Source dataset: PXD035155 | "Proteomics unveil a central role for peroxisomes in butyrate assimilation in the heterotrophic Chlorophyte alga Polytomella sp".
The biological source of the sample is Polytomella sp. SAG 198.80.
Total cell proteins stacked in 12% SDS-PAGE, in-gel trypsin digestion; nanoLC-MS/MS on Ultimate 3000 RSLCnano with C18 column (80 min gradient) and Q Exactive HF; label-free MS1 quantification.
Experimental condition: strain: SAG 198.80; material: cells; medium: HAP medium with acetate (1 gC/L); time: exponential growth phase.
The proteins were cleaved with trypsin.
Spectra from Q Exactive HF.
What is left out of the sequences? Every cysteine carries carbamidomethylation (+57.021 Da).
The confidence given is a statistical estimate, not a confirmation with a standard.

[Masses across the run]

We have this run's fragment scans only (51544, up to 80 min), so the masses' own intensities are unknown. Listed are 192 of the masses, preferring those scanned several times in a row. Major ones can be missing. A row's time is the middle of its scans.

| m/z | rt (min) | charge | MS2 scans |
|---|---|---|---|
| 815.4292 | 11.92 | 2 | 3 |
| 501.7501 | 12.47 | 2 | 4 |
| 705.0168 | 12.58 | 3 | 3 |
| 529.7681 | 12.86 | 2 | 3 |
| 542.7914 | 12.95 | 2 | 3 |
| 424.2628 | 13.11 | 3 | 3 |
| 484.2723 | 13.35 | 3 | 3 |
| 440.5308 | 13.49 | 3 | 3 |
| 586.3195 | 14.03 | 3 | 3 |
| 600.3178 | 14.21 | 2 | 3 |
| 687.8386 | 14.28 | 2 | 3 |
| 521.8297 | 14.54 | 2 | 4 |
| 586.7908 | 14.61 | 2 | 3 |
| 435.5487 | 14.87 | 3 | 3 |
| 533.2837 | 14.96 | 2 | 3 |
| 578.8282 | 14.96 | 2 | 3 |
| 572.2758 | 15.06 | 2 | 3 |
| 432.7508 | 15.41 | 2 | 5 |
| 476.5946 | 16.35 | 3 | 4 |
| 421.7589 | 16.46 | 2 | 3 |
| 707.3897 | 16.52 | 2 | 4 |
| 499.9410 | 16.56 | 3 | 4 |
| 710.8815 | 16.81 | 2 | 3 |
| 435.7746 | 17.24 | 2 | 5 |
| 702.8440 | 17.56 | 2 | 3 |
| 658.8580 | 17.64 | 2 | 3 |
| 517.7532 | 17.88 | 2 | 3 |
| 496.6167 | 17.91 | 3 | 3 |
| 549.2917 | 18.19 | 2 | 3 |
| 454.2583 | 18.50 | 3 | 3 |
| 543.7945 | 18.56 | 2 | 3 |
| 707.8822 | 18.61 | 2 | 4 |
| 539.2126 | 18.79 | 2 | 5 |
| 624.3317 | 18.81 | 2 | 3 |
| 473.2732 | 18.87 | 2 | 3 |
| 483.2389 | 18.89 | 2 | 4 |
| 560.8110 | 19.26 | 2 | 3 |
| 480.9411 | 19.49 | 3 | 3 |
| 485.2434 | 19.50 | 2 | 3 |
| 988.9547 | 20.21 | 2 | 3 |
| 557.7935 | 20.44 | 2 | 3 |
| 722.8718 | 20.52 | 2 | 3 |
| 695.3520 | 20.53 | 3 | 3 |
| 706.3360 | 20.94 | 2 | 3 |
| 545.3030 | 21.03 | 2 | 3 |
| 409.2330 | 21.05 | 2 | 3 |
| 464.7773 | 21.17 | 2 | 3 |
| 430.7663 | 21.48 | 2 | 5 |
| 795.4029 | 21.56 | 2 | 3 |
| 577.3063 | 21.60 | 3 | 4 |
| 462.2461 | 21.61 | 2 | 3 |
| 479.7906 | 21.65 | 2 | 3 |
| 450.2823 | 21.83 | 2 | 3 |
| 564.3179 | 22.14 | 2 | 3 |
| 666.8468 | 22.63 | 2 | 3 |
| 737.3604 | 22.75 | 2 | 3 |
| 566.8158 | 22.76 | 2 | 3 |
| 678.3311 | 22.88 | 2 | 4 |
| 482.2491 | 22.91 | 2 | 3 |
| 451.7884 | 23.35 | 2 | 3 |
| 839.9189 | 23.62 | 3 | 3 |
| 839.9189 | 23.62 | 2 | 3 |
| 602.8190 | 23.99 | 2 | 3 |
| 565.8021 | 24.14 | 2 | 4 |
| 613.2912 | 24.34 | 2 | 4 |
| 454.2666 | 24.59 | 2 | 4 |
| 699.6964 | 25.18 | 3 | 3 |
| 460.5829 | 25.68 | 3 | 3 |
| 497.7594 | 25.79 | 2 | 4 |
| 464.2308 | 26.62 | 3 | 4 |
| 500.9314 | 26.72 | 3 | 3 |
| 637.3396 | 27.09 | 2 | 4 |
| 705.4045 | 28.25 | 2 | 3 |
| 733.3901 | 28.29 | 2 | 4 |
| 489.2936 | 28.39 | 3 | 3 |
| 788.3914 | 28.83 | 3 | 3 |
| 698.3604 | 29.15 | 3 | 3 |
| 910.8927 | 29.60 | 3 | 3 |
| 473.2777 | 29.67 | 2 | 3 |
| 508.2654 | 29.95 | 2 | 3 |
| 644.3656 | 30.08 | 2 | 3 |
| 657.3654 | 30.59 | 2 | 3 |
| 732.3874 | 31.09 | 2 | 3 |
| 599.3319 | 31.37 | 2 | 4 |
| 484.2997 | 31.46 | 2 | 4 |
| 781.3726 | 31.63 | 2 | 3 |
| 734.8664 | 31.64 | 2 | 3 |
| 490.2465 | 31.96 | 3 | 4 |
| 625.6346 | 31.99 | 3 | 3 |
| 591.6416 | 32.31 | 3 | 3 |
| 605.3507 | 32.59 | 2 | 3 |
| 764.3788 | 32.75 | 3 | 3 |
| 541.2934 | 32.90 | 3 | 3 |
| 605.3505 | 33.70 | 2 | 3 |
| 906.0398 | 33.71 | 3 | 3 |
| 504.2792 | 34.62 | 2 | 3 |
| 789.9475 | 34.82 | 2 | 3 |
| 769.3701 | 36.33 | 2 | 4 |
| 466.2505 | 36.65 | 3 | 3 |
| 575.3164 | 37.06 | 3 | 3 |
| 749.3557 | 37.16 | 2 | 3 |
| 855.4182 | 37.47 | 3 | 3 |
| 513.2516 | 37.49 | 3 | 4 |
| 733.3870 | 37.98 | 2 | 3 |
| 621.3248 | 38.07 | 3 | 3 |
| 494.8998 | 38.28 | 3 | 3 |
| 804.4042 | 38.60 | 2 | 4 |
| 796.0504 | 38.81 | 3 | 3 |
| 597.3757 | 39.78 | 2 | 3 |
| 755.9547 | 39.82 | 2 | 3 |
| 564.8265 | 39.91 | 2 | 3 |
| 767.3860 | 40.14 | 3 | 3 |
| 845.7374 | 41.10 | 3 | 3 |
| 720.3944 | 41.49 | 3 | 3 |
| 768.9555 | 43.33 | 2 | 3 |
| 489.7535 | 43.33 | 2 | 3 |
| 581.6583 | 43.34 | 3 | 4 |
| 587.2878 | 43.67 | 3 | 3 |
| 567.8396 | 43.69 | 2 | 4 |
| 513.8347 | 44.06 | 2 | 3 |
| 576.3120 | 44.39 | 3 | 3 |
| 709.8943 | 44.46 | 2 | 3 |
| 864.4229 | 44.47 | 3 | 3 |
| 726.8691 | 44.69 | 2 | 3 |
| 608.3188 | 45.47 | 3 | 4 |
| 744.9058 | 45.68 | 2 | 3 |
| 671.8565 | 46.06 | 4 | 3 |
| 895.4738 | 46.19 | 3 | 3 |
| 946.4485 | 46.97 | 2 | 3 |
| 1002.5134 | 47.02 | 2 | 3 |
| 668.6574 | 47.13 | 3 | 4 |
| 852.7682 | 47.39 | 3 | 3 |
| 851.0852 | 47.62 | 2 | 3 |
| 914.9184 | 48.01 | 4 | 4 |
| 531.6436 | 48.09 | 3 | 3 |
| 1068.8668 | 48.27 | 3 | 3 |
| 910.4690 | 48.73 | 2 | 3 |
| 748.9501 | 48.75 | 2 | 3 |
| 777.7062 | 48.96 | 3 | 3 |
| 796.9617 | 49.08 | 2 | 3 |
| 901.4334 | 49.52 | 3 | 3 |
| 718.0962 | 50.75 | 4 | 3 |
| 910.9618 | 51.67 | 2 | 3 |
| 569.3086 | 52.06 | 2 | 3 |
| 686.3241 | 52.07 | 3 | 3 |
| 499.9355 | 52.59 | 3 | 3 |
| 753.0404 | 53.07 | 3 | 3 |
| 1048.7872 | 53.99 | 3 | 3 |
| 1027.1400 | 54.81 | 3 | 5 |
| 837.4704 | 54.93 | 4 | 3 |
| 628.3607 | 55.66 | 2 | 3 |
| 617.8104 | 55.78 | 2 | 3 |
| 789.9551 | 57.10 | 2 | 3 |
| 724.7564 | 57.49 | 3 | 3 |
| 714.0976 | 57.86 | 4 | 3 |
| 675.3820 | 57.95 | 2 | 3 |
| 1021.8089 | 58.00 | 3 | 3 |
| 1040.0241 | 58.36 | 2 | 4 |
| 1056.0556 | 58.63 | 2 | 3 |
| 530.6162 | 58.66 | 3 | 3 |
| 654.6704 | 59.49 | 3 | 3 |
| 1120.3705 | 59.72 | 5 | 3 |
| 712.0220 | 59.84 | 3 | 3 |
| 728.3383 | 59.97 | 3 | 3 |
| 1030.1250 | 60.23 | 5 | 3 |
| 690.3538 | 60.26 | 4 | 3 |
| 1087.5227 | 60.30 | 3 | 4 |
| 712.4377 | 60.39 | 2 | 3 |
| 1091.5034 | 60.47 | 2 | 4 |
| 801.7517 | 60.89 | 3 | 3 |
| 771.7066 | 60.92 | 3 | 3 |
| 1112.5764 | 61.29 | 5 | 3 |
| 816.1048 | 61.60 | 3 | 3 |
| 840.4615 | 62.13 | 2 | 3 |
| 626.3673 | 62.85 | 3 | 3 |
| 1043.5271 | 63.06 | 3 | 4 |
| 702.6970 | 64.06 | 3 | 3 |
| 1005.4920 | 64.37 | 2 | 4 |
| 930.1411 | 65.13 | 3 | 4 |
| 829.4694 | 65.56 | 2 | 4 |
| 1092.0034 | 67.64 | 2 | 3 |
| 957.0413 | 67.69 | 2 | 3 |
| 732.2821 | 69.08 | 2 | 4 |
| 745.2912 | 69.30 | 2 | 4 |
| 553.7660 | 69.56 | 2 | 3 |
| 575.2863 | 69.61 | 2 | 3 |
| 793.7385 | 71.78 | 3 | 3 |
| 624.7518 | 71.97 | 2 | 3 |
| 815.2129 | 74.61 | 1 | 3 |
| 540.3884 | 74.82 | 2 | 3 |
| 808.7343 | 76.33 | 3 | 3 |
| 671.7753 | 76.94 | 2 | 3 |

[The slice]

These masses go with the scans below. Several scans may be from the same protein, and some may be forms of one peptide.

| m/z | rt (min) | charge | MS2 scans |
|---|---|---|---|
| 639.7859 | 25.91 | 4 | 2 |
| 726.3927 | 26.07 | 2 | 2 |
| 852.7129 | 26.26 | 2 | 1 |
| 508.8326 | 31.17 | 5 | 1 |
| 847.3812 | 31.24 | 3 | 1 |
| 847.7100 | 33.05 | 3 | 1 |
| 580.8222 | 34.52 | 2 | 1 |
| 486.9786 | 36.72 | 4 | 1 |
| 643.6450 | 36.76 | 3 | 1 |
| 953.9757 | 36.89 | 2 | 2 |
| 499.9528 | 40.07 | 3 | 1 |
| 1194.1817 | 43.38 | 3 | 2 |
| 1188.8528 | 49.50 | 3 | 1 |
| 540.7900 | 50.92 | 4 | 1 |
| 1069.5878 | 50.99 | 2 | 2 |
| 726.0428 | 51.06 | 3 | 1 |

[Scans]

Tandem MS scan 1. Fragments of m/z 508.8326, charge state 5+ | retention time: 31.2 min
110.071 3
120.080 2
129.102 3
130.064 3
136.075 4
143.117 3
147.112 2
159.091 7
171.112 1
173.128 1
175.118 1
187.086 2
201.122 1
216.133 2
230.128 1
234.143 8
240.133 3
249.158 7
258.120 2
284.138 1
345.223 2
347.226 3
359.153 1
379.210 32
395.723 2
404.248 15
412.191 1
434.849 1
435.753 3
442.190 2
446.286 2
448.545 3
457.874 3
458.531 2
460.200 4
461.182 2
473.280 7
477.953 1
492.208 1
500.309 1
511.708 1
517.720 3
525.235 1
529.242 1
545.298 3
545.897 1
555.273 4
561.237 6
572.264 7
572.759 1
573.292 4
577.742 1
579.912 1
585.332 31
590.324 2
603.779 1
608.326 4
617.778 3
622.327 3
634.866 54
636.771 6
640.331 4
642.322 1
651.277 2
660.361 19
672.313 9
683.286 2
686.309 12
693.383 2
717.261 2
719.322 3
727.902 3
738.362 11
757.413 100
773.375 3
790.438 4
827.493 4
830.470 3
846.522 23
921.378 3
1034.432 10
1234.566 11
Best candidate: VTHNGLCHSDLHMAFDDWGISK 0.99
From: Enoyl reductase (ER) domain-containing protein (PPAR00522_LOCUS15430, A0A7S0VAU5, Polytomella parva)
Annotation: y1 = 147.112, y2 = 234.143, y3 = 347.226, y4 = 404.248, y5 = 590.324, b2 = 201.122, b6 = 622.327, b10++ = 561.237, b11 = 1234.566, b11++ = 617.778, b11+++ = 412.191, b12++ = 686.309, b12+++ = 457.874, b14+++ = 525.235, y1-H2O = 129.102, y2-H2O = 216.133, a2 = 173.128, imm H = 110.071, imm F = 120.080, imm W = 159.091

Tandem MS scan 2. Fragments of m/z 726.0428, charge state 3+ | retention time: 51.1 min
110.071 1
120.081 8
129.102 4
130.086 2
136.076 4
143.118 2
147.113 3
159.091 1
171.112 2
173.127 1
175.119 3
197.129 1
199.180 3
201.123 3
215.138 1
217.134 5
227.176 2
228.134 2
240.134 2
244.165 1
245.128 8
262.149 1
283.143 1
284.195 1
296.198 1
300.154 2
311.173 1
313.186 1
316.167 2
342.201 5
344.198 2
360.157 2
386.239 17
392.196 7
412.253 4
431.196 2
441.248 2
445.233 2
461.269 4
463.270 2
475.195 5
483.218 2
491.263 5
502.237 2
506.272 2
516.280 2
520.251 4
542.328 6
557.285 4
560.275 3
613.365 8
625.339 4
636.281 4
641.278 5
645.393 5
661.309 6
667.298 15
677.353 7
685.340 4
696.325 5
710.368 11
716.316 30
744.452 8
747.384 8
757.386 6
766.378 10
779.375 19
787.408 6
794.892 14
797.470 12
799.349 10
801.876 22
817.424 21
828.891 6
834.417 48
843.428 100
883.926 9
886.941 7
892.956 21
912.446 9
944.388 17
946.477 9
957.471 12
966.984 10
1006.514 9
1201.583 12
Best candidate: FPFVPGHEVVGEVVAIGASVK + a calcium ion in place of two protons (+37.947 Da) (site open) 0.90
From: Enoyl reductase (ER) domain-containing protein (PPAR00522_LOCUS15430, A0A7S0VAU5, Polytomella parva)
Annotation: y1 = 147.113, y5 = 461.269, y7 = 645.393, y8 = 744.452, y16++ = 794.892, y17++ = 843.428, y18++ = 892.956, b2 = 245.128, b3 = 392.196, b4 = 491.263, b8++ = 475.195, b12++ = 667.298, b14++ = 766.378, b15++ = 801.876, b17++ = 886.941, y1-H2O = 129.102, y1-NH3 = 130.086, y4-H2O = 386.239, y15-H2O++ = 757.386, y17-H2O++ = 834.417, b20-H2O++ = 1006.514, a2 = 217.134, a4 = 463.270, internal VA-CO = 143.118, internal VA = 171.112, internal VP = 197.129, internal VAI = 284.195, internal AIGA = 313.186, internal PFV = 344.198, internal PFVP = 441.248, imm H = 110.071, imm F = 120.081

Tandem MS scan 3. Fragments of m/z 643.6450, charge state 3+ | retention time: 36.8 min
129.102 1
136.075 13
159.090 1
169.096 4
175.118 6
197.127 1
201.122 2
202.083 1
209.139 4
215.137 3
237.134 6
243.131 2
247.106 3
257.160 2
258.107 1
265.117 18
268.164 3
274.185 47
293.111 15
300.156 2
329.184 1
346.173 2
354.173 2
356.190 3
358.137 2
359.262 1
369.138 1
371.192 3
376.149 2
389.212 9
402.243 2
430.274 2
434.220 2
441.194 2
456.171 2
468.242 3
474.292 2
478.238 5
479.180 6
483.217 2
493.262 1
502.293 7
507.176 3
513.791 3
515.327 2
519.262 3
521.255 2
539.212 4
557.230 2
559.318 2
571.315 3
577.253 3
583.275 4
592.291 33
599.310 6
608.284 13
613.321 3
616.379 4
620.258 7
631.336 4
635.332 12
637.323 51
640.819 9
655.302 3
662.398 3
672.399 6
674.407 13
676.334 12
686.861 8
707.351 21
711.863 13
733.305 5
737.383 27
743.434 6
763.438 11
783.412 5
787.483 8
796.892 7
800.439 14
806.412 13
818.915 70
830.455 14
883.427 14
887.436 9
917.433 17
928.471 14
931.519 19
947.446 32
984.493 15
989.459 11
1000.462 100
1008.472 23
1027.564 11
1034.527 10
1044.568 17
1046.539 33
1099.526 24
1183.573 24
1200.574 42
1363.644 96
Best candidate: unidentified

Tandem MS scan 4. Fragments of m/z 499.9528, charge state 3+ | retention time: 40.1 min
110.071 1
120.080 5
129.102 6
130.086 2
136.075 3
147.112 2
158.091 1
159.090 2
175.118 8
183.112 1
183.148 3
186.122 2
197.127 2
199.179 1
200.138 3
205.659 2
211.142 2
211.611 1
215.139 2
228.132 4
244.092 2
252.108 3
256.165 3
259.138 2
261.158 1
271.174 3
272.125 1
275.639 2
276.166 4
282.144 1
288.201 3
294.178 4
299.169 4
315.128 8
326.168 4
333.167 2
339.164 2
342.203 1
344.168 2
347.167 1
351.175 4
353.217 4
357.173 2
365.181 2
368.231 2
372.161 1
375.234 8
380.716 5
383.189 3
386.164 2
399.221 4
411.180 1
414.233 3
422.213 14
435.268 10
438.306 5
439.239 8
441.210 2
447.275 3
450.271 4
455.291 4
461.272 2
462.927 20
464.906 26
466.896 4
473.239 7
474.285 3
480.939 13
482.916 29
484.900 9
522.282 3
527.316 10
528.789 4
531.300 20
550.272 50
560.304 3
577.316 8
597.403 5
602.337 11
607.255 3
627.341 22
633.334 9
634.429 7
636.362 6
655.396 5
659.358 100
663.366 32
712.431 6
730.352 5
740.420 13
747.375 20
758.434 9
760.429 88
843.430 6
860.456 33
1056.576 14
Best candidate: NVKIGDIVGAGWIR 0.99
From: Enoyl reductase (ER) domain-containing protein (PPAR00522_LOCUS15430, A0A7S0VAU5, Polytomella parva)
Annotation: y1 = 175.118, y2 = 288.201, y4 = 531.300, y5 = 602.337, y6 = 659.358, y10++ = 522.282, b4 = 455.291, b6 = 627.341, b7 = 740.420, y1-NH3 = 158.091, y2-NH3 = 271.174, a2 = 186.122, a7 = 712.431, internal VGA = 228.132, internal GAGW = 372.161, internal IGDI = 399.221, internal KIGD = 414.233, imm W = 159.090
Likely interfering peptide: HNVAQLAPLDFIR, 3+, precursor 498.61. Ions: b2 = 252.108, b3 = 351.175, b4 = 422.213, y3 = 435.268, b5 = 550.272, y6 = 760.429

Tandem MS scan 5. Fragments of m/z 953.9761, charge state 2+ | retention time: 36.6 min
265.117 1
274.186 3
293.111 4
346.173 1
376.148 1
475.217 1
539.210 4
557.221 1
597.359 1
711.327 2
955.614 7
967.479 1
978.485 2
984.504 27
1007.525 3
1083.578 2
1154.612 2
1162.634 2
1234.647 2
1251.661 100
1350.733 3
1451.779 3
Best candidate: YEYTVPAVPGAQEIDVR 0.99
From: Enoyl reductase (ER) domain-containing protein (PPAR00522_LOCUS15430, A0A7S0VAU5, Polytomella parva)
Annotation: y2 = 274.186, y9 = 984.504, y10 = 1083.578, y11 = 1154.612, y12 = 1251.661, y13 = 1350.733, y14 = 1451.779, b2 = 293.111, b4 = 557.221, y9-NH3 = 967.479, y12-NH3 = 1234.647, b4-H2O = 539.210, a2 = 265.117

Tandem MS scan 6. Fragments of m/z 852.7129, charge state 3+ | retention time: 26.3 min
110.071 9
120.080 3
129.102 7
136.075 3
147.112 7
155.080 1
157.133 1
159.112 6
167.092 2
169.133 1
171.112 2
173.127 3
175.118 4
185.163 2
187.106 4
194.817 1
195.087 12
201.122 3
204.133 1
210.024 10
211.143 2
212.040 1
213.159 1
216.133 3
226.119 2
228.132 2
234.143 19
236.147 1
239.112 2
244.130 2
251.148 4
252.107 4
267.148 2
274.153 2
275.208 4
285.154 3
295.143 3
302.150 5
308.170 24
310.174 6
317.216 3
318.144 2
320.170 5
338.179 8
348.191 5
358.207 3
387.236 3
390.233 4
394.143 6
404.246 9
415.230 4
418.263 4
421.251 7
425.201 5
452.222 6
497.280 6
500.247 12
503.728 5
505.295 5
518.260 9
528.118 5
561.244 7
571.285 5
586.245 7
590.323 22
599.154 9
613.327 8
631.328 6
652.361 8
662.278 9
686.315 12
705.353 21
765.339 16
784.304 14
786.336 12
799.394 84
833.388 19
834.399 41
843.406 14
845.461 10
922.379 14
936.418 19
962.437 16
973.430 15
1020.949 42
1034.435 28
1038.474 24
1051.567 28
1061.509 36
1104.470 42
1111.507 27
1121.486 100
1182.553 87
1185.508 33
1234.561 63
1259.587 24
Compared with scan 1, this peptide measures about 15.99 Da heavier. Shared peaks include scan 1's b2, b10++, b11, b12++, y1, y2, y4 and y5.
Best candidate: VTHNGLCHSDLHM(+15.99)AFDDWGISK 0.99
From: Enoyl reductase (ER) domain-containing protein (PPAR00522_LOCUS15430, A0A7S0VAU5, Polytomella parva)
Annotation: y1 = 147.112, y2 = 234.143, y4 = 404.246, y5 = 590.323, y6 = 705.353, y9 = 1038.474, y10 = 1185.508, b2 = 201.122, b3 = 338.179, b4 = 452.222, b9++ = 503.728, b10 = 1121.486, b10++ = 561.244, b11 = 1234.561, b12++ = 686.315, y1-H2O = 129.102, y2-H2O = 216.133, b3-H2O = 320.170, b7-NH3 = 765.339, b10-NH3 = 1104.470, b14-H2O++ = 786.336, a2 = 173.127, internal NGL = 285.154, imm H = 110.071, imm F = 120.080

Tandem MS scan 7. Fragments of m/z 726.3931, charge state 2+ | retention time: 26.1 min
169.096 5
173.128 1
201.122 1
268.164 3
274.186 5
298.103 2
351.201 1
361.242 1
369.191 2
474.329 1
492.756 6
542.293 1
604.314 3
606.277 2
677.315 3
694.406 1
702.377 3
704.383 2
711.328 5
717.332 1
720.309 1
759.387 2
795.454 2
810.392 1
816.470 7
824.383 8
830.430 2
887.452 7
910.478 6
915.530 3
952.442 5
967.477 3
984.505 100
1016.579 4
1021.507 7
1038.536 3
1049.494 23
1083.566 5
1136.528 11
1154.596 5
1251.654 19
Against scan 5, this peptide measures about 455.17 Da lighter. Recurring here: scan 5's y2, y9, y10 and y12.
Best candidate: TVPAVPGAQEIDVR 0.99
From: Enoyl reductase (ER) domain-containing protein (PPAR00522_LOCUS15430, A0A7S0VAU5, Polytomella parva)
Annotation: y2 = 274.186, y6 = 759.387, y7 = 830.430, y8 = 887.452, y9 = 984.505, y9++ = 492.756, y10 = 1083.566, y10++ = 542.293, y12 = 1251.654, b2 = 201.122, y9-NH3 = 967.477, b4-H2O = 351.201, a2 = 173.128, internal PA = 169.096, internal VPA = 268.164

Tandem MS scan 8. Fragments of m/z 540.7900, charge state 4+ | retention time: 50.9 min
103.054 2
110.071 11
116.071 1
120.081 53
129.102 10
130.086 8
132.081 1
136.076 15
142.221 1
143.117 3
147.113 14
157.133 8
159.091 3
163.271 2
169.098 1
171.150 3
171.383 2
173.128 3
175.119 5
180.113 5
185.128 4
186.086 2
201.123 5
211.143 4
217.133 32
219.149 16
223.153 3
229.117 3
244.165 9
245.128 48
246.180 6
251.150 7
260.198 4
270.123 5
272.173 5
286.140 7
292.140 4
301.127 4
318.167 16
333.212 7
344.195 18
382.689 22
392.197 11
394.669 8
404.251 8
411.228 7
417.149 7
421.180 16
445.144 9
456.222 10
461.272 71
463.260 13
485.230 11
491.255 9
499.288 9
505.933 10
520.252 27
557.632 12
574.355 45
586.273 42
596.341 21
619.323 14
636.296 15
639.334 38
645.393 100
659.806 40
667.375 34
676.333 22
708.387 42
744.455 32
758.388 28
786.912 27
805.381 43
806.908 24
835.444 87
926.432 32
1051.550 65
Against scan 2, the neutral mass is about 15.98 Da lighter. Shared peaks include that scan's b2, b3, y1, y5, y7 and y8. Shifted by that mass, divided by the ion's charge: that scan's b14++ to 758.388, y16++ to 786.912, y17++ to 835.444.
Best candidate: FPFVPGHEVVGEVVAIGASVK with a sodium ion in place of a proton (+21.982 Da); the site is not settled 0.90
From: Enoyl reductase (ER) domain-containing protein (PPAR00522_LOCUS15430, A0A7S0VAU5, Polytomella parva)
Annotation: y1 = 147.113, y2 = 246.180, y3 = 333.212, y4 = 404.251, y5 = 461.272, y6 = 574.355, y7 = 645.393, y8 = 744.455, y15+++ = 505.933, y16++ = 786.912, y17++ = 835.444, y19+++ = 639.334, b2 = 245.128, b3 = 392.197, b8++ = 456.222, b14++ = 758.388, y1-H2O = 129.102, y1-NH3 = 130.086, a2 = 217.133, internal AI-CO = 157.133, internal AI = 185.128, internal EV-CO = 201.123, internal EV = 229.117, internal PGH = 292.140, internal PFV = 344.195, internal PGHE = 421.180, internal PGHEV = 520.252, imm H = 110.071, imm F = 120.081

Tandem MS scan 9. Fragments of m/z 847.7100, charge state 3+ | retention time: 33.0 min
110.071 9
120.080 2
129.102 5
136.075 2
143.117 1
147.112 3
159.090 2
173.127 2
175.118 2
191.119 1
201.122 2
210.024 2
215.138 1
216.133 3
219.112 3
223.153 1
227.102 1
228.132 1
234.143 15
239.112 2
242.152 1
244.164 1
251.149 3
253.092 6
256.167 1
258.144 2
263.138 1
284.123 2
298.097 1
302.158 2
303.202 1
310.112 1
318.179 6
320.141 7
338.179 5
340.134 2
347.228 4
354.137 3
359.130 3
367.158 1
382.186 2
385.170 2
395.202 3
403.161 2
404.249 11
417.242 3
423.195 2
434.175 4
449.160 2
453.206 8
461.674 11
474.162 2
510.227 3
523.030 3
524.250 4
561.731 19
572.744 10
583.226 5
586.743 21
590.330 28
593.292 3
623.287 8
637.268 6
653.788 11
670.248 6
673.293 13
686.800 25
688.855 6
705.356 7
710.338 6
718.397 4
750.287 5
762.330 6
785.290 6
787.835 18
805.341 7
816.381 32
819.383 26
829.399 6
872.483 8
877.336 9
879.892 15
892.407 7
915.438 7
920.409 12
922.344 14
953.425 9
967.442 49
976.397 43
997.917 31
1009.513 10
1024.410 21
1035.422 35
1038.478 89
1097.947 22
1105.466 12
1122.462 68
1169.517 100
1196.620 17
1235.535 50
Relative to scan 1, the neutral mass is about 0.98 Da heavier. The peaks in common include scan 1's b2, y1, y2, y3, y4 and y5. Moved by the same mass, divided by the ion's charge: that scan's b10++ to 561.731, b11 to 1235.535, b12++ to 686.800.
Best candidate: VTHN(+0.98)GLCHSDLHMAFDDWGISK 0.99
From: Enoyl reductase (ER) domain-containing protein (PPAR00522_LOCUS15430, A0A7S0VAU5, Polytomella parva)
Annotation: y1 = 147.112, y2 = 234.143, y3 = 347.228, y4 = 404.249, y5 = 590.330, y6 = 705.356, y8 = 967.442, y9 = 1038.478, y10 = 1169.517, y11++ = 653.788, y12++ = 710.338, y15++ = 879.892, b2 = 201.122, b3 = 338.179, b4 = 453.206, b5 = 510.227, b8 = 920.409, b10 = 1122.462, b10++ = 561.731, b11 = 1235.535, b12++ = 686.800, b14++ = 787.835, b17++ = 976.397, b19++ = 1097.947, y1-H2O = 129.102, y2-H2O = 216.133, a2 = 173.127, a8 = 892.407, internal AF = 219.112, internal LH-CO = 223.153, internal TH = 239.112, internal LH = 251.149, internal HN(+0.98) = 253.092, internal GIS = 258.144, internal CH = 298.097, internal HN(+0.98)G = 310.112, internal THN(+0.98) = 354.137, internal DWG = 359.130, internal LHM = 382.186, internal HN(+0.98)GL = 423.195, internal DDWG = 474.162, imm H = 110.071, imm F = 120.080, imm W = 159.090

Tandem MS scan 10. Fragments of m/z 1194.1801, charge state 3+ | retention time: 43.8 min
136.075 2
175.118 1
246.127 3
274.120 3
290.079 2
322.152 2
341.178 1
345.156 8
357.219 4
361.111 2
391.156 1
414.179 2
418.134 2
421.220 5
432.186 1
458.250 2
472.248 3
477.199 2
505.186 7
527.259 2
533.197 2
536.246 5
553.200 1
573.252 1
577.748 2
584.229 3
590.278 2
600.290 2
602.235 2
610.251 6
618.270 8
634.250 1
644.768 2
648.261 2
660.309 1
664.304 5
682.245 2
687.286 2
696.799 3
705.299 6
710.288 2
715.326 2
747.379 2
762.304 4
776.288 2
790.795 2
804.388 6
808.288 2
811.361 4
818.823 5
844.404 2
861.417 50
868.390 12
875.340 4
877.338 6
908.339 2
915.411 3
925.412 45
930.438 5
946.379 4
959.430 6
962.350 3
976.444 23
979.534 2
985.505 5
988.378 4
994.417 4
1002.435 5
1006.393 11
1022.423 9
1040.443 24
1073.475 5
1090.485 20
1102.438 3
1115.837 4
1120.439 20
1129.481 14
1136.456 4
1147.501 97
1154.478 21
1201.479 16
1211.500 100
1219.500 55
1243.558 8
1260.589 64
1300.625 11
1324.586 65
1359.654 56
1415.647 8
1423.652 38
Best candidate: CLACLSGDENVCEAGYTGSIVLGNN(+0.98)GGFQDVM(+15.99)R 0.98
From: Enoyl reductase (ER) domain-containing protein (PPAR00522_LOCUS15430, A0A7S0VAU5, Polytomella parva)
Annotation: y1 = 175.118, y2 = 322.152, y3 = 421.220, y4 = 536.246, y5 = 664.304, y7 = 868.390, y8 = 925.412, y9 = 1040.443, y10 = 1154.478, y10++ = 577.748, y11 = 1211.500, y12 = 1324.586, y13 = 1423.652, b2 = 274.120, b3 = 345.156, b4 = 505.186, b5 = 618.270, b6 = 705.299, b9 = 1006.393, b10 = 1120.439, b11 = 1219.500, y3-CH4SO = 357.219, y4-CH4SO = 472.248, y8-CH4SO = 861.417, y9-CH4SO = 976.444, y9-H2O = 1022.423, y10-CH4SO = 1090.485, y11-CH4SO = 1147.501, y12-CH4SO = 1260.589, y13-CH4SO = 1359.654, b6-H2O = 687.286, b9-H2O = 988.378, b11-H2O = 1201.479, a2 = 246.127, a5 = 590.278, internal CE = 290.079, internal FQD = 391.156, internal CEAG = 418.134, internal ACLS = 432.186, imm Y = 136.075

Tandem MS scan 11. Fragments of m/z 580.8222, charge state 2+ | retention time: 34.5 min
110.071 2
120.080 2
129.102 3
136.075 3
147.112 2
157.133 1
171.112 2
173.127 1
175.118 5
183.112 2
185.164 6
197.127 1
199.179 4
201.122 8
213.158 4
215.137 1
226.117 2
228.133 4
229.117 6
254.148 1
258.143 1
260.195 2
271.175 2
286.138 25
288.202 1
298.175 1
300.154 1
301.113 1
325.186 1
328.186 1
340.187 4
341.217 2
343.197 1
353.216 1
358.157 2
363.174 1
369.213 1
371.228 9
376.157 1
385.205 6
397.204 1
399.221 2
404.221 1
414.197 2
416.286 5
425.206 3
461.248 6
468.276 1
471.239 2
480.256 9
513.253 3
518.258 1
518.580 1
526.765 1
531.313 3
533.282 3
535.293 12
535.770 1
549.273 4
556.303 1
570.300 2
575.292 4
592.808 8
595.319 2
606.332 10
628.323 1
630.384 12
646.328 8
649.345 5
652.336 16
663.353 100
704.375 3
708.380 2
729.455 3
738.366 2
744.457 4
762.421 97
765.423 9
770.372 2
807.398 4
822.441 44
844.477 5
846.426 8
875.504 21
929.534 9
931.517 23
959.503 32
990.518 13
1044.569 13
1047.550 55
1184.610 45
Best candidate: IGDIVGAGW(+3.99)IR 0.90
From: Enoyl reductase (ER) domain-containing protein (PPAR00522_LOCUS15430, A0A7S0VAU5, Polytomella parva)
Annotation: y1 = 175.118, y2 = 288.202, y4 = 535.293, y5 = 606.332, y6 = 663.353, y7 = 762.421, y8 = 875.504, y10 = 1047.550, b2 = 171.112, b3 = 286.138, b4 = 399.221, y2-NH3 = 271.175, y3-NH3 = 461.248, y6-NH3 = 646.328, a3 = 258.143, a4 = 371.228, internal IV-CO = 185.164, internal DI-CO = 201.122, internal IV = 213.158, internal VGA = 228.133, internal DI = 229.117, internal DIV = 328.186, internal IVGA = 341.217, internal GAGW(+3.99) = 376.157, internal GDIV = 385.205

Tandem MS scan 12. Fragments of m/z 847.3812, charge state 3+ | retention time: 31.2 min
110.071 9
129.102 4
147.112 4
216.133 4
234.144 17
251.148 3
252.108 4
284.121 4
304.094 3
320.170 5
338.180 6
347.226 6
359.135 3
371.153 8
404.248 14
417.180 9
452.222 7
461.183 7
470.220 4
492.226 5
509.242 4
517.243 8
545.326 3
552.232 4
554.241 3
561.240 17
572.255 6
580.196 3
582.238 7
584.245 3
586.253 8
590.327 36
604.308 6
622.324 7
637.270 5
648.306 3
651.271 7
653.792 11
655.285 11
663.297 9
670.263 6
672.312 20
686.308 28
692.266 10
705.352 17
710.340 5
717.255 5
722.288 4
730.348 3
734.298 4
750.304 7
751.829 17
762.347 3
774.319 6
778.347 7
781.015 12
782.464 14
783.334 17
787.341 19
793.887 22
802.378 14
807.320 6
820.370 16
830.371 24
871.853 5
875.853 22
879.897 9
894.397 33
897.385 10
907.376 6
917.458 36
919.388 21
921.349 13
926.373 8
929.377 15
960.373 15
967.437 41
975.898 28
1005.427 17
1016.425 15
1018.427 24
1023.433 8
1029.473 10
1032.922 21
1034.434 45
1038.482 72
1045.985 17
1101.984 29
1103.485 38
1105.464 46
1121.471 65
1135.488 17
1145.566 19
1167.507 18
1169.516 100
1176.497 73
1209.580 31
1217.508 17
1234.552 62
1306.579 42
The same neutral mass as scan 1, at another charge and at about the same time. Shared peaks include that scan's b10++, b11, b12++, y1, y2, y3, y4 and y5.
Best candidate: VTHNGLCHSDLHMAFDDWGISK 0.99
From: Enoyl reductase (ER) domain-containing protein (PPAR00522_LOCUS15430, A0A7S0VAU5, Polytomella parva)
Annotation: y1 = 147.112, y2 = 234.144, y3 = 347.226, y4 = 404.248, y5 = 590.327, y6 = 705.352, y7 = 820.370, y8 = 967.437, y9 = 1038.482, y10 = 1169.516, y11 = 1306.579, y11++ = 653.792, y12++ = 710.340, y15++ = 879.897, y19++ = 1101.984, b3 = 338.180, b4 = 452.222, b5 = 509.242, b6 = 622.324, b10 = 1121.471, b10++ = 561.240, b11 = 1234.552, b12++ = 686.308, b13++ = 751.829, b14++ = 787.341, b17++ = 975.898, y1-H2O = 129.102, y2-H2O = 216.133, b3-H2O = 320.170, b10-H2O++ = 552.232, b14-H2O++ = 778.347, internal LH = 251.148, internal HN = 252.108, internal DWG = 359.135, imm H = 110.071

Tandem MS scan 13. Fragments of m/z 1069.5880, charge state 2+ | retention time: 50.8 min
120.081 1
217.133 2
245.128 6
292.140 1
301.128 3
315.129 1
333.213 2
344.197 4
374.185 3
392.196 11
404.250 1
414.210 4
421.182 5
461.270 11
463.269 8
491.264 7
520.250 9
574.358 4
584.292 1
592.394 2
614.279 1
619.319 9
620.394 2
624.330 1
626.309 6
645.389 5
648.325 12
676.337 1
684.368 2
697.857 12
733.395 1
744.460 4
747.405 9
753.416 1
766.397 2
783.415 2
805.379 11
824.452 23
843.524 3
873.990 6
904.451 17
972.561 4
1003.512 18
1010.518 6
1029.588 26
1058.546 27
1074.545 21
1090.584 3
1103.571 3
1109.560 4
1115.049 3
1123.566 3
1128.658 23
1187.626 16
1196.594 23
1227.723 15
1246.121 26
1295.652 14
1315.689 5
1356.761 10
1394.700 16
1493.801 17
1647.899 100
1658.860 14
Relative to scan 8, the neutral mass is about 21.97 Da lighter. Shared peaks include that scan's b2, b3, y3, y4, y5, y6, y7 and y8. Shifted by that mass, divided by the ion's charge: scan 8's y17++ to 824.452.
Best candidate: FPFVPGHEVVGEVVAIGASVK 0.99
From: Enoyl reductase (ER) domain-containing protein (PPAR00522_LOCUS15430, A0A7S0VAU5, Polytomella parva)
Annotation: y3 = 333.213, y4 = 404.250, y5 = 461.270, y6 = 574.358, y7 = 645.389, y8 = 744.460, y9 = 843.524, y10 = 972.561, y11 = 1029.588, y12 = 1128.658, y13 = 1227.723, y14 = 1356.761, y17 = 1647.899, y17++ = 824.452, y18++ = 873.990, b2 = 245.128, b3 = 392.196, b4 = 491.264, b9 = 1010.518, b10 = 1109.560, b12 = 1295.652, b12++ = 648.325, b13 = 1394.700, b13++ = 697.857, b3-H2O = 374.185, a2 = 217.133, a4 = 463.269, internal PGH = 292.140, internal PFV = 344.197, internal PGHE = 421.182, internal PGHEV = 520.250, internal PGHEVV = 619.319, imm F = 120.081

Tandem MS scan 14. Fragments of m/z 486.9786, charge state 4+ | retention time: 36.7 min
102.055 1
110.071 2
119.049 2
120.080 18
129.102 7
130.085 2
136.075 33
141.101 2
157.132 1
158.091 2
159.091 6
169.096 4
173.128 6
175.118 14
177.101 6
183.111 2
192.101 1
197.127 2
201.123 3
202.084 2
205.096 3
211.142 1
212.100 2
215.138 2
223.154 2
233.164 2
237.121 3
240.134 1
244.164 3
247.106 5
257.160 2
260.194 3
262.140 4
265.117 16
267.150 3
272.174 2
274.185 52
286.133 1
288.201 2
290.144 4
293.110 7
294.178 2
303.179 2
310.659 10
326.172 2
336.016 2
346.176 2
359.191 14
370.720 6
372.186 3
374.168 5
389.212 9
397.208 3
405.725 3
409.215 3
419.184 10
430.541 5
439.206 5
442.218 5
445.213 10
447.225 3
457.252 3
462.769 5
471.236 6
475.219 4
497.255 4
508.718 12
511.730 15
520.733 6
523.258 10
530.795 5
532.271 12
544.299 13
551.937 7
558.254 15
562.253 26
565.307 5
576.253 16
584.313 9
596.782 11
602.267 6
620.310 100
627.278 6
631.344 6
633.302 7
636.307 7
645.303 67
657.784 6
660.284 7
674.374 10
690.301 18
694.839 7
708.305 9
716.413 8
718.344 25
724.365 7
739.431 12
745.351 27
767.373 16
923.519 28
Best candidate: YEYTVPAVPGAQEIDVR + a calcium ion in place of two protons (+37.947 Da) (site open) 0.90
From: Enoyl reductase (ER) domain-containing protein (PPAR00522_LOCUS15430, A0A7S0VAU5, Polytomella parva)
Annotation: y1 = 175.118, y2 = 274.185, y3 = 389.212, y9++ = 511.730, y11++ = 596.782, y12++ = 645.303, y13++ = 694.839, b2 = 293.110, y1-NH3 = 158.091, y2-NH3 = 257.160, y3-NH3 = 372.186, y12-H2O++ = 636.307, a2 = 265.117, imm E = 102.055, imm Y = 136.075

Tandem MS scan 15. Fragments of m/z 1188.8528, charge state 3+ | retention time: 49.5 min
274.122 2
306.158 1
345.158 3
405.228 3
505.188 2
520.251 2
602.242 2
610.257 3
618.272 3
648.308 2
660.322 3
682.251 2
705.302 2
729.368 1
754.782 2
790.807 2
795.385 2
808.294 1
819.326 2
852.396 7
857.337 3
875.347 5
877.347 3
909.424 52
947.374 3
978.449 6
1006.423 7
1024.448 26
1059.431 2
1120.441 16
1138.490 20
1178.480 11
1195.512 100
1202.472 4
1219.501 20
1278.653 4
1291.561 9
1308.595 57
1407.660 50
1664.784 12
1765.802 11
Relative to scan 10, the neutral mass is about 15.98 Da lighter. The peaks in common include that scan's b2, b3, b4, b5, b6, b10 and b11. Moved by the same mass: that scan's y3 to 405.228, y4 to 520.251, y5 to 648.308, y7 to 852.396, y8 to 909.424.
Best candidate: CLACLSGDENVCEAGYTGSIVLGNN(+0.98)GGFQDVMR 0.99
From: Enoyl reductase (ER) domain-containing protein (PPAR00522_LOCUS15430, A0A7S0VAU5, Polytomella parva)
Annotation: y2 = 306.158, y3 = 405.228, y4 = 520.251, y5 = 648.308, y6 = 795.385, y7 = 852.396, y8 = 909.424, y9 = 1024.448, y10 = 1138.490, y11 = 1195.512, y12 = 1308.595, y13 = 1407.660, y16 = 1664.784, b2 = 274.122, b3 = 345.158, b4 = 505.188, b5 = 618.272, b6 = 705.302, b8 = 877.347, b10 = 1120.441, b11 = 1219.501, y9-H2O = 1006.423, y11-NH3 = 1178.480, y12-NH3 = 1291.561, b11-NH3 = 1202.472

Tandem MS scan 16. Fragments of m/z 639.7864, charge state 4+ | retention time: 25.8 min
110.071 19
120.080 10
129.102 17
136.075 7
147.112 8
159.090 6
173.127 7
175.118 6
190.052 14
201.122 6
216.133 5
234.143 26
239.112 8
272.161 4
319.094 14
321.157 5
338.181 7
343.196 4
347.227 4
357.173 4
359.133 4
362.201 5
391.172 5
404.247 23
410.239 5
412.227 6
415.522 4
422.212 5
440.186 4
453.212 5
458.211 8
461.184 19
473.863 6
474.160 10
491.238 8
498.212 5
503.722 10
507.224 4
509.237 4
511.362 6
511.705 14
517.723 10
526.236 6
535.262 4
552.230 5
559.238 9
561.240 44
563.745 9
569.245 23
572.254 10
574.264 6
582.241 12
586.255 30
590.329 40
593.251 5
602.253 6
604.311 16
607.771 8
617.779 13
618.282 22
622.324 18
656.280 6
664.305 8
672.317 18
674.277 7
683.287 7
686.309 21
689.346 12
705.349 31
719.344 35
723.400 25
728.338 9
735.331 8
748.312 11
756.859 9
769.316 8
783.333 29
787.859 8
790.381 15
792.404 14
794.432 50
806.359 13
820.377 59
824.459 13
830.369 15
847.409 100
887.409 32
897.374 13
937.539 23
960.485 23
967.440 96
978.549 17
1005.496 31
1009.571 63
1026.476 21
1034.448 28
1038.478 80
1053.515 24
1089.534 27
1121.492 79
The same neutral mass as scan 6, at another charge and at about the same time. The peaks in common include scan 6's b10++, b12++, y1, y2, y4, y5, y6 and y9.
Best candidate: VTHNGLCHSDLHM(+15.99)AFDDWGISK 0.99
From: Enoyl reductase (ER) domain-containing protein (PPAR00522_LOCUS15430, A0A7S0VAU5, Polytomella parva)
Annotation: y1 = 147.112, y2 = 234.143, y3 = 347.227, y4 = 404.247, y5 = 590.329, y6 = 705.349, y7 = 820.377, y8 = 967.440, y9 = 1038.478, y10++ = 593.251, y17+++ = 683.287, b2 = 201.122, b3 = 338.181, b5 = 509.237, b6 = 622.324, b9++ = 503.722, b10 = 1121.492, b10++ = 561.240, b11++ = 617.779, b12++ = 686.309, b17+++ = 656.280, y1-H2O = 129.102, y2-H2O = 216.133, b5-H2O = 491.238, b6-H2O = 604.311, b10-H2O++ = 552.230, a2 = 173.127, internal DWG = 359.133, internal HNGL = 422.212, internal DDWG = 474.160, internal LCHS = 498.212, imm H = 110.071, imm F = 120.080, imm W = 159.090

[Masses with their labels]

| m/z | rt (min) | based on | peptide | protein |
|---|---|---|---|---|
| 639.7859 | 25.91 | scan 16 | VTHNGLCHSDLHM(+15.99)AFDDWGISK | Enoyl reductase (ER) domain-containing protein (A0A7S0VAU5) |
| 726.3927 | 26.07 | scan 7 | TVPAVPGAQEIDVR | Enoyl reductase (ER) domain-containing protein (A0A7S0VAU5) |
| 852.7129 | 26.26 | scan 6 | VTHNGLCHSDLHM(+15.99)AFDDWGISK | Enoyl reductase (ER) domain-containing protein (A0A7S0VAU5) |
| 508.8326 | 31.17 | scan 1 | VTHNGLCHSDLHMAFDDWGISK | Enoyl reductase (ER) domain-containing protein (A0A7S0VAU5) |
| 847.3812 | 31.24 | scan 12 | VTHNGLCHSDLHMAFDDWGISK | Enoyl reductase (ER) domain-containing protein (A0A7S0VAU5) |
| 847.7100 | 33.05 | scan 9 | VTHN(+0.98)GLCHSDLHMAFDDWGISK | Enoyl reductase (ER) domain-containing protein (A0A7S0VAU5) |
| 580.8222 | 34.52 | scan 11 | IGDIVGAGW(+3.99)IR | Enoyl reductase (ER) domain-containing protein (A0A7S0VAU5) |
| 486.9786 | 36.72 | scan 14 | YEYTVPAVPGAQEIDVR with a calcium ion in place of two protons (+37.947 Da) (unlocalised) | Enoyl reductase (ER) domain-containing protein (A0A7S0VAU5) |
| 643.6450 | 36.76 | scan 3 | unknown | - |
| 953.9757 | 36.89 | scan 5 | YEYTVPAVPGAQEIDVR | Enoyl reductase (ER) domain-containing protein (A0A7S0VAU5) |
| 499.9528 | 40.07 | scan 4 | NVKIGDIVGAGWIR | Enoyl reductase (ER) domain-containing protein (A0A7S0VAU5) |
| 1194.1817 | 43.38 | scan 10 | CLACLSGDENVCEAGYTGSIVLGNN(+0.98)GGFQDVM(+15.99)R | Enoyl reductase (ER) domain-containing protein (A0A7S0VAU5) |
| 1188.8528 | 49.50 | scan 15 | CLACLSGDENVCEAGYTGSIVLGNN(+0.98)GGFQDVMR | Enoyl reductase (ER) domain-containing protein (A0A7S0VAU5) |
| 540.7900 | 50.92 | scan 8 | FPFVPGHEVVGEVVAIGASVK + a sodium ion in place of a proton (+21.982 Da) (site open) | Enoyl reductase (ER) domain-containing protein (A0A7S0VAU5) |
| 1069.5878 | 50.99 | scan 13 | FPFVPGHEVVGEVVAIGASVK | Enoyl reductase (ER) domain-containing protein (A0A7S0VAU5) |
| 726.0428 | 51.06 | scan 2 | FPFVPGHEVVGEVVAIGASVK and a calcium ion in place of two protons (+37.947 Da), position not fixed by the fragments | Enoyl reductase (ER) domain-containing protein (A0A7S0VAU5) |

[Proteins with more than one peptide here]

- Scans 1, 2, 4, 5, 6, 7, 8, 9, 10, 11, 12, 13, 14, 15 and 16: 7 peptides of Enoyl reductase (ER) domain-containing protein (PPAR00522_LOCUS15430, A0A7S0VAU5, Polytomella parva). These scans cover residues 98-171 and 177-209 of its 425 residues.